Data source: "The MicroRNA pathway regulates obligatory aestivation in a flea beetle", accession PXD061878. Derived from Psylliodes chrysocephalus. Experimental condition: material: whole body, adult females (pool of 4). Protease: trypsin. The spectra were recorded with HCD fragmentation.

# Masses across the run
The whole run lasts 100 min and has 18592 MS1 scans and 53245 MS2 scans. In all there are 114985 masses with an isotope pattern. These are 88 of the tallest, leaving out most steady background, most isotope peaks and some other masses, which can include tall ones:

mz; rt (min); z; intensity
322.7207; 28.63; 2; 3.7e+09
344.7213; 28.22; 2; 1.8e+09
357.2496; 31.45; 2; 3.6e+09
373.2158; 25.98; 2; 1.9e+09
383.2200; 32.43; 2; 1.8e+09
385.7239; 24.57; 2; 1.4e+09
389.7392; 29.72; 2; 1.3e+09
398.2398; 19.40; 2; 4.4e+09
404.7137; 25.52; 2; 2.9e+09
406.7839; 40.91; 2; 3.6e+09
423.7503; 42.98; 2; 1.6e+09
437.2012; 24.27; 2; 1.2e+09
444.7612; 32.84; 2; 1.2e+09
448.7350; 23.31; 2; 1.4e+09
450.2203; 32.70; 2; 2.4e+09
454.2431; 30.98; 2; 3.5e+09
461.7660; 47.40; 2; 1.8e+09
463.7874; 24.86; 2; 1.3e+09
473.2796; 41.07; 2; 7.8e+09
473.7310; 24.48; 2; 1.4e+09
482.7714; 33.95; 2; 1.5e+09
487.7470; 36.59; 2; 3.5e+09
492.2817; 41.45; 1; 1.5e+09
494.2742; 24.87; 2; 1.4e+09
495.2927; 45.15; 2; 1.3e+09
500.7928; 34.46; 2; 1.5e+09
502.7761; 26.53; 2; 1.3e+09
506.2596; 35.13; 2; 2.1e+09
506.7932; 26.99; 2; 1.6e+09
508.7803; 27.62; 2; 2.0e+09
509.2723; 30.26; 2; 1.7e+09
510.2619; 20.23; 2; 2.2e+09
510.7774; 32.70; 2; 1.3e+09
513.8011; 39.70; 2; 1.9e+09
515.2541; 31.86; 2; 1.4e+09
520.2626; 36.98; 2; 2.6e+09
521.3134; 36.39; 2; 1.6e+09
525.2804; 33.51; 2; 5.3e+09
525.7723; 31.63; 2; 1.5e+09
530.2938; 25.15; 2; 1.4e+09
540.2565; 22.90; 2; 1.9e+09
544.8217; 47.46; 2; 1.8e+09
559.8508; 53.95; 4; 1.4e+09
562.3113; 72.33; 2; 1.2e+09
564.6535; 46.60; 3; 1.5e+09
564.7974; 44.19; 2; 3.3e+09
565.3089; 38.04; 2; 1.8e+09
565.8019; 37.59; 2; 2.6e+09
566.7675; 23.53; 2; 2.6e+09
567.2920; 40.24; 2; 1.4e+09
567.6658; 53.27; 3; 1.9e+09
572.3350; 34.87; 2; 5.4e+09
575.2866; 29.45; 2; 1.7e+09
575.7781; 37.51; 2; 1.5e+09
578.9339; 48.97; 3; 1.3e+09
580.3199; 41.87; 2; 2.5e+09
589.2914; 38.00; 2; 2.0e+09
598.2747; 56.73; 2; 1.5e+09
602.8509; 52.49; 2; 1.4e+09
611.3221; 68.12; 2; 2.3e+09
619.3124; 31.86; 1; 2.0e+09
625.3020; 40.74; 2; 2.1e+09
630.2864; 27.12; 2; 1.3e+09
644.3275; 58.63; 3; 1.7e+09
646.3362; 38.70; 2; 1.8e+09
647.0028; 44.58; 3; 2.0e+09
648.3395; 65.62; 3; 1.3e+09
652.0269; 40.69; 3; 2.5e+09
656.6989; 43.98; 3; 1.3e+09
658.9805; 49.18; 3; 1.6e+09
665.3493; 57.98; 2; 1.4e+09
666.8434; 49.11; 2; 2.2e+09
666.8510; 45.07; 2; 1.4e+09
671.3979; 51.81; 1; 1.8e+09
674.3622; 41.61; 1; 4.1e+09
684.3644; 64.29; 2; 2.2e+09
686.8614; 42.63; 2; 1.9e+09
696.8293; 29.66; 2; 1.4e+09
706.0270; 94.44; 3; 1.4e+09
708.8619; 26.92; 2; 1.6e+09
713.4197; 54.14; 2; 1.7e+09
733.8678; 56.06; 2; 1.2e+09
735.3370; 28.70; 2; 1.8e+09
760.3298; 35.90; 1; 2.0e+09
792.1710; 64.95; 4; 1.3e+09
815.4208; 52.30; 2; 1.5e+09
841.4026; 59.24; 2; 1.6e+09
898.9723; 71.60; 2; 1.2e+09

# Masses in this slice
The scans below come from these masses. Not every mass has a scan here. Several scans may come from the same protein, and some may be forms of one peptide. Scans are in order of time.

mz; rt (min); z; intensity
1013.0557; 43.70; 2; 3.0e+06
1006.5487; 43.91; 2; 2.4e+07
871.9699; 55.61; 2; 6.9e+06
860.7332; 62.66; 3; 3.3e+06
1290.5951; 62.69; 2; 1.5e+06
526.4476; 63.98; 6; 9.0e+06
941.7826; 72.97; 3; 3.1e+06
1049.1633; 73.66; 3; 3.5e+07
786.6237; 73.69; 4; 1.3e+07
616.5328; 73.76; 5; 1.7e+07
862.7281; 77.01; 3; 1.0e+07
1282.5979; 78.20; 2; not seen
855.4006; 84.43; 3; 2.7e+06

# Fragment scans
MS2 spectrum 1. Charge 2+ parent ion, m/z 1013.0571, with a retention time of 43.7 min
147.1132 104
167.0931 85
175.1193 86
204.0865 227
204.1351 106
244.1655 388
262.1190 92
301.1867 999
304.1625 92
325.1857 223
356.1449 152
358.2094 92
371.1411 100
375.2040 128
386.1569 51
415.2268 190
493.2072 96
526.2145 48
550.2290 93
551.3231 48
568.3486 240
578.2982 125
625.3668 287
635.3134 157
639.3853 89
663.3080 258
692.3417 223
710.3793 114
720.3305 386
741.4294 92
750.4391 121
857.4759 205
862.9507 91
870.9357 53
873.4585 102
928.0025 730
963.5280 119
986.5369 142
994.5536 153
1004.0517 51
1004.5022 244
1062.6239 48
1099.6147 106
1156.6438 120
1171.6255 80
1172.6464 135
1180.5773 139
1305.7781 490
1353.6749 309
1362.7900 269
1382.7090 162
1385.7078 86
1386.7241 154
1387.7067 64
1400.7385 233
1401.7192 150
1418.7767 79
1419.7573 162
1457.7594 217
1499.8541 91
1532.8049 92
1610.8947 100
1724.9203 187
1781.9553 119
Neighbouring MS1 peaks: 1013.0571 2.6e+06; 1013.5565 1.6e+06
Proposed sequence: VAPEEHPILLTE(+57.02)APLNPK
Confidence: low, 40%
Alternatives: VAPEEH(+57.02)PILLTEAPLNPK - very low, 30%
Localization is not certain.
Marked peaks (best match):
147.1132,y1+
244.1655,y2+
325.1857,internal PLN
356.1449,internal PEE
358.2094,y3+
493.2072,internal PEEH
551.3231,y5-NH3+
568.3486,y5+
635.3134,a6+
639.3853,y6+
663.3080,b6+
741.4294,y13-H2O++
750.4391,y13++
873.4585,b8+
928.0025,y16++
963.5280,y17++
986.5369,b9+
1004.0517,p-H2O++
1099.6147,b10+
1362.7900,y12+
1386.7241,b12+
1457.7594,b13+
1499.8541,y13+
1610.8947,y14-H2O+
1781.9553,b16+

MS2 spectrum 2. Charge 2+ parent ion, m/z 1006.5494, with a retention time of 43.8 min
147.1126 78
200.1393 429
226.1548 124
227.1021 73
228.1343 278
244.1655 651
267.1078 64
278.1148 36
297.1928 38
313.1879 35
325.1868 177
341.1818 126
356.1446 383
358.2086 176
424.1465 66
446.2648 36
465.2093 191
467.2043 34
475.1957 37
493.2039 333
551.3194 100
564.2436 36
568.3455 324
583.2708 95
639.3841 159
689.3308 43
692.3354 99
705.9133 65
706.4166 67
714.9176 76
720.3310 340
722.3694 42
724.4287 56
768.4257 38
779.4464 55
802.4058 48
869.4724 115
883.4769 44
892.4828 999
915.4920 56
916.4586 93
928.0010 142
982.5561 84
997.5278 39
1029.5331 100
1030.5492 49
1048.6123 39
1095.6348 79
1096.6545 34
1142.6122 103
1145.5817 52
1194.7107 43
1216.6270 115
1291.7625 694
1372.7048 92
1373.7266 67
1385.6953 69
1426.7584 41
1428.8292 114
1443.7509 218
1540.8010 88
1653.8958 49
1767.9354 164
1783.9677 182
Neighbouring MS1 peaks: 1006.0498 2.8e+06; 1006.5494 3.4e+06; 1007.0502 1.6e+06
Proposed sequence: (+57.02)-ISPDNHPVLLTEAPLNPK
Confidence: medium, 75%
Alternatives: none in contention
Marked peaks:
147.1126,y1+
226.1548,y2-H2O+
244.1655,y2+
325.1868,internal PLN
341.1818,y3-NH3+
358.2086,y3+
551.3194,y5-NH3+
568.3455,y5+
639.3841,y6+
705.9133,y13-H2O++
706.4166,y13-H2O++ iso1
714.9176,y13++
768.4257,y7+
869.4724,y8+
982.5561,y9+
1095.6348,y10+
1194.7107,y11+
1291.7625,y12+
1428.8292,y13+

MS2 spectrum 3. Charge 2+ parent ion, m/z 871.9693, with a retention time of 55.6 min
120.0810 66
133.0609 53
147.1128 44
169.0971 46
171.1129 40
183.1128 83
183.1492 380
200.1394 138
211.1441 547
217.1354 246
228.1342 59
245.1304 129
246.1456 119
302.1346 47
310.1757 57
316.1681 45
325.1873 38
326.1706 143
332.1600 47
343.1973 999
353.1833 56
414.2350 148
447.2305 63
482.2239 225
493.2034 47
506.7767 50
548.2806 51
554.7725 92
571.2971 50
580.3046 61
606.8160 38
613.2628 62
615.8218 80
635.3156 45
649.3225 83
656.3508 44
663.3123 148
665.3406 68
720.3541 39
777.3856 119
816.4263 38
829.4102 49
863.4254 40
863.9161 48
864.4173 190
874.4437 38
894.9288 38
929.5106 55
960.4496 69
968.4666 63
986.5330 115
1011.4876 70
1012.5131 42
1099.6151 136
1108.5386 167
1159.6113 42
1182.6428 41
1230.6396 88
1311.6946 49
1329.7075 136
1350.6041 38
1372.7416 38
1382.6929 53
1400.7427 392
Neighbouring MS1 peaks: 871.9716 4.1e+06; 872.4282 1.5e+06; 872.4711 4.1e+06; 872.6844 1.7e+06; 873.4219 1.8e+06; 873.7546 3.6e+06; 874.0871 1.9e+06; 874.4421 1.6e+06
Proposed sequence: VAPEEHPILLTEAPLN
Confidence: high, 99%
Alternatives: none in contention
Marked peaks:
133.0609,y1+
171.1129,b2+
228.1342,y2-H2O+
246.1456,y2+
302.1346,internal TEA
325.1873,y3-H2O+
326.1706,y3-NH3+
343.1973,y3+
414.2350,y4+
493.2034,internal PEEH
635.3156,a6+
656.3508,b12-H2O++
663.3123,b6+
986.5330,b9+
1099.6151,b10+
1182.6428,b11-H2O+
1311.6946,b12-H2O+
1329.7075,b12+
1372.7416,a13+
1400.7427,b13+

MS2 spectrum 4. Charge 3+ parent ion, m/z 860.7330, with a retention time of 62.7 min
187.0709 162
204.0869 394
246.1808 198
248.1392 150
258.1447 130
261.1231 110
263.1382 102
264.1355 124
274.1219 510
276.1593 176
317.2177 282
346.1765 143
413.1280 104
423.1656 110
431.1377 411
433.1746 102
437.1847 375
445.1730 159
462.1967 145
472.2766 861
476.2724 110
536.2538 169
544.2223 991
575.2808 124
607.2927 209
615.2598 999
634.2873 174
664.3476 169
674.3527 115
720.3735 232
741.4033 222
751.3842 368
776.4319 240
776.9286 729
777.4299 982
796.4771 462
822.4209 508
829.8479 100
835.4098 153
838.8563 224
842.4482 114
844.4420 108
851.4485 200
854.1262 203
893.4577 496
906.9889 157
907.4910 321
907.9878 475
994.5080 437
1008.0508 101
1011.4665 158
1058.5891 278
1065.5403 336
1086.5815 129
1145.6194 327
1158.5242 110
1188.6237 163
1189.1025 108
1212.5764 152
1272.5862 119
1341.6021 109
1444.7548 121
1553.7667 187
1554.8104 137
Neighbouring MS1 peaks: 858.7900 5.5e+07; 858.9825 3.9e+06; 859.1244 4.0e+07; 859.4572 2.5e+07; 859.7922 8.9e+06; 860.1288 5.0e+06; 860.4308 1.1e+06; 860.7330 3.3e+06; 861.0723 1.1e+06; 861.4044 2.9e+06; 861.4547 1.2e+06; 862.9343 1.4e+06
Proposed sequence: LC(+57.02)YVALDFEQEM(+15.99)ATAASSTSLEK
Confidence: high, 99%
Alternatives: none in contention
Marked peaks:
258.1447,y2-H2O+
274.1219,b2+
276.1593,y2+
437.1847,b3+
476.2724,y4+
536.2538,b4+
607.2927,b5+
664.3476,y6+
720.3735,b6+
751.3842,y7+
822.4209,y8+
835.4098,b7+
893.4577,y9+
994.5080,y10+
1065.5403,y11+
1212.5764,y12+

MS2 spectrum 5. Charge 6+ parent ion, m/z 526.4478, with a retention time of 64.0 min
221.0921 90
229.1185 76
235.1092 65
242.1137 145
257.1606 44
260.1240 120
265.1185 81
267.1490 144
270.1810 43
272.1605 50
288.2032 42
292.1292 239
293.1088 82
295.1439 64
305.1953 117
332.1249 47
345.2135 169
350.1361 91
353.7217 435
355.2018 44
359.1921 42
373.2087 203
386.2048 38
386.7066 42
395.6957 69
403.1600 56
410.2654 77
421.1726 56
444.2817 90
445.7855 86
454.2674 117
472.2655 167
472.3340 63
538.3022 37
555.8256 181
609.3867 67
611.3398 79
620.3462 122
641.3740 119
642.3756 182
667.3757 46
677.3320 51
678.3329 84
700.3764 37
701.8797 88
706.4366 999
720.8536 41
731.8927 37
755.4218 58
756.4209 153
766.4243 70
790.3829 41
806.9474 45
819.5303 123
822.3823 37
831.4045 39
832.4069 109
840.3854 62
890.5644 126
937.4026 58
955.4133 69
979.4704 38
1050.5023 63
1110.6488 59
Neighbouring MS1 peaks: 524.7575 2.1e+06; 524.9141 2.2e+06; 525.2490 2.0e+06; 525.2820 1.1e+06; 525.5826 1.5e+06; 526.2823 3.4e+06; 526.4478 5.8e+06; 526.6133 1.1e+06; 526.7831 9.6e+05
Proposed sequence: TTGIVLDSGDGVSHTVPIYEGYALPHAILR selected as M+2
Confidence: fairly high, 90%
Alternatives: none in contention
Marked peaks:
221.0921,internal GY
229.1185,internal LD
235.1092,internal YA
242.1137,b3-H2O+
260.1240,b3+
270.1810,internal GIV
272.1605,internal TGI
288.2032,y2+
292.1292,internal GYA
305.1953,y5++
332.1249,internal YEG-H2O
345.2135,y6-NH3++
350.1361,internal YEG
353.7217,y6++
355.2018,b4-H2O+
373.2087,b4+
410.2654,y7++
421.1726,internal EGYA
445.7855,y8++
454.2674,b5-H2O+
538.3022,y14+++
555.8256,y10++
609.3867,y5+
611.3398,y11-H2O++
620.3462,y11++
701.8797,y12++
706.4366,y6+
720.8536,b15++
806.9474,y14++
819.5303,y7+
890.5644,y8+
1110.6488,y10+

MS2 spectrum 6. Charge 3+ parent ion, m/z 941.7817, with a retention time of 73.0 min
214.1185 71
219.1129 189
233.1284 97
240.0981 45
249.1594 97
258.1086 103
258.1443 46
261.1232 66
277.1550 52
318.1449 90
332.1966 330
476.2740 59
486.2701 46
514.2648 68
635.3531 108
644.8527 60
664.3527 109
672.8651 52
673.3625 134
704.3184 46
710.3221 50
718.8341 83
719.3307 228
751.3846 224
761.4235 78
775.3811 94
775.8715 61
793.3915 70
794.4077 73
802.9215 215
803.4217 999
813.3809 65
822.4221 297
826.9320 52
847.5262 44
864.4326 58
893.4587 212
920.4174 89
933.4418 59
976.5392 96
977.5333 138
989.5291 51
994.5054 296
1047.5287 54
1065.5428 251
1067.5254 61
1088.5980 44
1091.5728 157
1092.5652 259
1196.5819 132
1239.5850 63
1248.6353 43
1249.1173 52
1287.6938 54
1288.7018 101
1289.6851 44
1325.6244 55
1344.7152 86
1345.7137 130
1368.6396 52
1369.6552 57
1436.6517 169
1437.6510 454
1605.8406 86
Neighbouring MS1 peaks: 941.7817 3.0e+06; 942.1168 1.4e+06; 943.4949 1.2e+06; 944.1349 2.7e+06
Proposed sequence: EKLC(+57.02)YVALDFEQEMATAASSTSLEK selected as M+2
Confidence: high, 99%
Alternatives: none in contention
Marked peaks:
258.1443,b2+
476.2740,y4+
664.3527,y6+
718.8341,y14-NH3++
719.3307,y14-NH3++ iso1
751.3846,y7+
775.3811,b6-H2O+
793.3915,b6+
813.3809,b13++
822.4221,y8+
864.4326,b7+
893.4587,y9+
994.5054,y10+
1047.5287,y11-H2O+
1065.5428,y11+
1196.5819,y12+
1325.6244,y13+
1368.6396,b11+
1436.6517,y14-NH3+
1437.6510,y14-NH3+ iso1

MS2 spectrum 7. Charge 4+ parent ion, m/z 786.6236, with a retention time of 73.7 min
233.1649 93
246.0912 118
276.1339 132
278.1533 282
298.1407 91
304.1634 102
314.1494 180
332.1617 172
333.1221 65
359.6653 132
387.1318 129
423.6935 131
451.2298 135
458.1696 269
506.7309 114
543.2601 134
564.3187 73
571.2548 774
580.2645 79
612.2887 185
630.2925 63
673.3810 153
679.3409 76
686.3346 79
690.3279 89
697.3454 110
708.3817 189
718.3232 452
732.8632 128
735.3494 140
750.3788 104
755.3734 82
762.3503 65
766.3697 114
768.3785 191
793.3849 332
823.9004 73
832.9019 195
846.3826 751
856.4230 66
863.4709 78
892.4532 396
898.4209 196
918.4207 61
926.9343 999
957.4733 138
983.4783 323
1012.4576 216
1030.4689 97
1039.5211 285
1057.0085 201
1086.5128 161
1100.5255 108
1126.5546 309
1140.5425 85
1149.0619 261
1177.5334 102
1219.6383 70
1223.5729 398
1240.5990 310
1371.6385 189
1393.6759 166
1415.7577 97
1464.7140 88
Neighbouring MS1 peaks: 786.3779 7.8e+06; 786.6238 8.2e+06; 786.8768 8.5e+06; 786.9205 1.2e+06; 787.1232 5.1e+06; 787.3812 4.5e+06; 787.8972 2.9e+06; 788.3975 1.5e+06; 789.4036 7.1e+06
Proposed sequence: C(+57.02)PEALFQPSFLGMEAAGIHETTYNSIMK selected as M+1
Confidence: fairly high, 95%
Alternatives: none in contention
Marked peaks:
276.1339,internal FQ
278.1533,y2+
298.1407,internal PEA
314.1494,internal PSF-H2O
332.1617,internal PSF
387.1318,b3+
458.1696,b4+
543.2601,a5+
571.2548,b5+
612.2887,y10++
690.3279,a6+
697.3454,y12++
718.3232,b6+
732.8632,y13++
755.3734,y6+
766.3697,y21+++
768.3785,y14++
823.9004,y15-H2O++
832.9019,y15++
846.3826,b7+
856.4230,y7+
898.4209,y16++
918.4207,y17-NH3++
926.9343,y17++
957.4733,y8+
983.4783,y18++
1012.4576,b9-H2O+
1030.4689,b9+
1057.0085,y19++
1086.5128,y9+
1100.5255,y20++
1140.5425,y21-NH3++
1177.5334,b10+
1223.5729,y10+
1393.6759,y12+
1464.7140,y13+

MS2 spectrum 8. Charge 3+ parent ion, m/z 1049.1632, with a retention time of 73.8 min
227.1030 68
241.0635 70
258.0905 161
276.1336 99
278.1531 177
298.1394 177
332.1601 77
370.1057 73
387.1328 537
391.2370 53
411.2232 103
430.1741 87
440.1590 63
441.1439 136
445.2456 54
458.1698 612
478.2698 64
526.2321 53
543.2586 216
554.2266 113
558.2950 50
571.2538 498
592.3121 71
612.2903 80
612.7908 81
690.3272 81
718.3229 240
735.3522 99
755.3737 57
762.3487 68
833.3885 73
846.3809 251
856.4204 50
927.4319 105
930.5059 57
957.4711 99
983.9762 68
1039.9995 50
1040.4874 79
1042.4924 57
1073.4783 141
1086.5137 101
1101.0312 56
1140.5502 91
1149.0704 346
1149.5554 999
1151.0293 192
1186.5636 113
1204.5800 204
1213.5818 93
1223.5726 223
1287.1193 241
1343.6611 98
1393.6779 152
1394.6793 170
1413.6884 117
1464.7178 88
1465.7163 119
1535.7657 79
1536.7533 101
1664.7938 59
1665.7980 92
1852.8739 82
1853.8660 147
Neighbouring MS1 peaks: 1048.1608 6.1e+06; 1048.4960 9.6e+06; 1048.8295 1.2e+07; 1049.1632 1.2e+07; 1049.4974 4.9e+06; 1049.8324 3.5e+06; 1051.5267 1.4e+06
Proposed sequence: C(+57.02)PEALFQPSFLGMEAAGIHETTYNSIMK selected as M+3
Confidence: fairly high, 95%
Alternatives: none in contention
Marked peaks:
227.1030,internal PE
258.0905,b2+
276.1336,internal FQ
278.1531,y2+
298.1394,internal PEA
332.1601,internal PSF
387.1328,b3+
391.2370,y3+
411.2232,internal PEAL
430.1741,a4+
440.1590,b4-H2O+
445.2456,internal PSFL
458.1698,b4+
478.2698,y4+
543.2586,a5+
558.2950,internal PEALF
571.2538,b5+
592.3121,y5+
612.2903,y10++
612.7908,y10++ iso1
690.3272,a6+
718.3229,b6+
755.3737,y6+
846.3809,b7+
856.4204,y7+
957.4711,y8+
1042.4924,p-NH3+++
1086.5137,y9+
1223.5726,y10+
1393.6779,y12+
1394.6793,y12+ iso1
1464.7178,y13+
1465.7163,y13+ iso1
1664.7938,y15+
1665.7980,y15+ iso1

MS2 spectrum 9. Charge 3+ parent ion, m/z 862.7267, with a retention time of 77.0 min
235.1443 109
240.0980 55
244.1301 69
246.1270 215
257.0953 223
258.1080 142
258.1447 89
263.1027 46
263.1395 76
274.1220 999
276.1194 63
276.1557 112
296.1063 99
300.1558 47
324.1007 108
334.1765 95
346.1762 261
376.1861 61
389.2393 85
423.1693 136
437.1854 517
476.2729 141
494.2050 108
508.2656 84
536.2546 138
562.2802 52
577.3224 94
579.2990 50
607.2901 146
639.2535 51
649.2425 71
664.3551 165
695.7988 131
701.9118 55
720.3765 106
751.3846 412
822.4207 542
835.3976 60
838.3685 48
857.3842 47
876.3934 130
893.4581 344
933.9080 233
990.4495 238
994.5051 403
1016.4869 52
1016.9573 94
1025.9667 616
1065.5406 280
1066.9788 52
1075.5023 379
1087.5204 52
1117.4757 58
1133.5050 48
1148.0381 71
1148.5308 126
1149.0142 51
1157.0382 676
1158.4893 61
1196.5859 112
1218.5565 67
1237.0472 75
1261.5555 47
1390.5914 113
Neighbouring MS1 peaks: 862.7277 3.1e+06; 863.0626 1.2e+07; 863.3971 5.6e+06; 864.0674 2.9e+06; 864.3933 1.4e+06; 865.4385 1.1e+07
Against scan 4, the neutral mass is about 5.98 Da heavier. Recurring here: that scan's y2+, y4+, y6+, y7+, y8+, y9+, y10+ and y11+.
Proposed sequence: LC(+57.02)YVALDFEQEMATAASSTSLEK plus a sodium ion in place of a proton (+21.982 Da), site not determined
Confidence: fairly high, 90%
Alternatives: none in contention
Marked peaks:
235.1443,internal YV-CO
240.0980,internal QE-H2O
244.1301,internal ATA
246.1270,a2+
258.1080,internal QE
258.1447,y2-H2O+
263.1027,internal DF
263.1395,internal YV
274.1220,b2+
276.1194,internal SST
276.1557,y2+
296.1063,internal C(+57.02)Y-CO
300.1558,internal ALD
324.1007,internal C(+57.02)Y
334.1765,internal YVA
376.1861,internal LDF
389.2393,y3+
423.1693,internal C(+57.02)YV
437.1854,b3+
476.2729,y4+
494.2050,internal C(+57.02)YVA
536.2546,b4+
577.3224,y5+
579.2990,a5+
607.2901,b5+
664.3551,y6+
720.3765,b6+
751.3846,y7+
822.4207,y8+
835.3976,b7+
876.3934,y16++
893.4581,y9+
933.9080,y17++
990.4495,y18++
994.5051,y10+
1016.9573,y19-H2O++
1025.9667,y19++
1065.5406,y11+
1066.9788,y20-NH3++
1075.5023,y20++
1133.5050,b9+
1148.0381,y21-H2O++
1148.5308,y21-NH3++
1157.0382,y21++
1196.5859,y12+
1237.0472,y22++
1261.5555,b10+
1390.5914,b11+

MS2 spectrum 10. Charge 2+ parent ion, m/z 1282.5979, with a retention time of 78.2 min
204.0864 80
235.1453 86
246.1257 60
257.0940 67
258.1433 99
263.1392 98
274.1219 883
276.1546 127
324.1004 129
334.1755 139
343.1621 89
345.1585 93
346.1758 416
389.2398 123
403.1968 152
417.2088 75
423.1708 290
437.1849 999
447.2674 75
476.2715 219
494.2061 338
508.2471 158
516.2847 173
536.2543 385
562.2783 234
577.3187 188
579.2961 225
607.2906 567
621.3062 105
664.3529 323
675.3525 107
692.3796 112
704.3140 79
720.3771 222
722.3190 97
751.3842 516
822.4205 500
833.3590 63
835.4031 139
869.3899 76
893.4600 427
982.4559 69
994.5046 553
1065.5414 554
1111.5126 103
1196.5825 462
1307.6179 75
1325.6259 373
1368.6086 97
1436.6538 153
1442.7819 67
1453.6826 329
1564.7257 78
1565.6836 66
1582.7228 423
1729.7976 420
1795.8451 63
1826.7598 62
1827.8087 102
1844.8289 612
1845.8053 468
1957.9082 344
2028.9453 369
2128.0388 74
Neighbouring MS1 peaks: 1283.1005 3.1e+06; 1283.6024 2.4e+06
Relative to scan 4, the neutral mass is about 16.00 Da lighter. The peaks in common include scan 4's y2+, y4+, y6+, y7+, y8+, y9+, y10+ and y11+. Moved by the same mass: that scan's y12+ to 1196.5825.
Proposed sequence: LC(+57.02)YVALDFEQEMATAASSTSLEK
Confidence: high, 99%
Alternatives: none in contention
Marked peaks:
235.1453,internal YV-CO
246.1257,a2+
258.1433,y2-H2O+
263.1392,internal YV
274.1219,b2+
276.1546,y2+
324.1004,internal C(+57.02)Y
334.1755,internal YVA
389.2398,y3+
423.1708,internal C(+57.02)YV
437.1849,b3+
476.2715,y4+
494.2061,internal C(+57.02)YVA
536.2543,b4+
577.3187,y5+
579.2961,a5+
607.2906,b5+
664.3529,y6+
692.3796,a6+
720.3771,b6+
751.3842,y7+
822.4205,y8+
835.4031,b7+
893.4600,y9+
994.5046,y10+
1065.5414,y11+
1111.5126,b9+
1196.5825,y12+
1307.6179,y13-H2O+
1325.6259,y13+
1368.6086,b11+
1436.6538,y14-NH3+
1453.6826,y14+
1564.7257,y15-H2O+
1582.7228,y15+
1729.7976,y16+
1827.8087,y17-NH3+
1844.8289,y17+
1957.9082,y18+
2028.9453,y19+

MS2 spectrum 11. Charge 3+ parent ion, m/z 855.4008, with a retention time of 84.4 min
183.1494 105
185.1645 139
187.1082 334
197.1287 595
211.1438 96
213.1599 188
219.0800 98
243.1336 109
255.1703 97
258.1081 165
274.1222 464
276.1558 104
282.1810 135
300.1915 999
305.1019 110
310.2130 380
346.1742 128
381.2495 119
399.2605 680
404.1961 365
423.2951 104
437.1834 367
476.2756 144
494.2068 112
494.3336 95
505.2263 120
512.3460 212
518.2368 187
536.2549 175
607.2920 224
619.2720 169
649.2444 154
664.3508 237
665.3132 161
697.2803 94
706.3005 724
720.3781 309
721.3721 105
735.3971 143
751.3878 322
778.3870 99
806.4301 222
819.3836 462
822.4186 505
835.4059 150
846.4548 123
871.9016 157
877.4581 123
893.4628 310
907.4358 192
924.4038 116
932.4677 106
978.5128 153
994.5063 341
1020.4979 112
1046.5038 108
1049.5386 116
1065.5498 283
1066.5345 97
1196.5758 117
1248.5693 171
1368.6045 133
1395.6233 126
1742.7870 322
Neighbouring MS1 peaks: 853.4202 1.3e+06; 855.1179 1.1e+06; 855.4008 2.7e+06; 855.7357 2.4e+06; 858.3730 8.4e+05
Same neutral mass as scan 10, in a different charge state, but 6 min later. The peaks in common include scan 10's y4+, y6+, y7+, y8+, y9+, y10+, y11+ and y12+.
Proposed sequence: LC(+57.02)YVALDFEQEMATAASSTSLEK
Confidence: high, 98%
Alternatives: none in contention
Marked peaks:
274.1222,b2+
276.1558,y2+
437.1834,b3+
476.2756,y4+
494.2068,internal C(+57.02)YVA
505.2263,internal LDFE
518.2368,b4-H2O+
536.2549,b4+
607.2920,b5+
664.3508,y6+
720.3781,b6+
751.3878,y7+
822.4186,y8+
835.4059,b7+
893.4628,y9+
994.5063,y10+
1065.5498,y11+
1196.5758,y12+
1368.6045,b11+
1742.7870,b15+

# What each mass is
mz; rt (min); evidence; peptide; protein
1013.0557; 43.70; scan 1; VAPEEHPILLTE(+57.02)APLNPK (only a guess); a variant or close relative of Actin (A0A9P0G364), if the peptide is right
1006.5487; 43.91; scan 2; (+57.02)-ISPDNHPVLLTEAPLNPK (uncertain); a variant or close relative of Actin (A0A9P0G364), if the peptide is right
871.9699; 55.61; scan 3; VAPEEHPILLTEAPLN; a variant or close relative of Actin (A0A9P0G364)
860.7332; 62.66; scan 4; LC(+57.02)YVALDFEQEM(+15.99)ATAASSTSLEK; a variant or close relative of Actin (A0A9P0G364)
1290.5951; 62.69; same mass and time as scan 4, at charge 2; LC(+57.02)YVALDFEQEM(+15.99)ATAASSTSLEK; a variant or close relative of Actin (A0A9P0G364)
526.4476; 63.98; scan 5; TTGIVLDSGDGVSHTVPIYEGYALPHAILR selected as M+2; a variant or close relative of Actin (A0A9P0G364)
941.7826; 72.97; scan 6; EKLC(+57.02)YVALDFEQEMATAASSTSLEK selected as M+2; a variant or close relative of Actin (A0A9P0G364)
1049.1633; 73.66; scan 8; C(+57.02)PEALFQPSFLGMEAAGIHETTYNSIMK selected as M+3; a variant or close relative of Actin (A0A9P0G364)
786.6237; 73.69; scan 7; C(+57.02)PEALFQPSFLGMEAAGIHETTYNSIMK selected as M+1; a variant or close relative of Actin (A0A9P0G364)
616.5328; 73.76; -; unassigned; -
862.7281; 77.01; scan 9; LC(+57.02)YVALDFEQEMATAASSTSLEK with a sodium ion in place of a proton (+21.982 Da) (unlocalised); a variant or close relative of Actin (A0A9P0G364)
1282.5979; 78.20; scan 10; LC(+57.02)YVALDFEQEMATAASSTSLEK; a variant or close relative of Actin (A0A9P0G364)
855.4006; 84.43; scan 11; LC(+57.02)YVALDFEQEMATAASSTSLEK; a variant or close relative of Actin (A0A9P0G364)

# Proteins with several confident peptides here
- Scans 3, 4, 5, 6, 7, 8, 9, 10 and 11: 5 peptides of Actin (PSYICH_LOCUS1990, A0A9P0G364) or of its close relatives. Scans 1 and 2 may belong here too.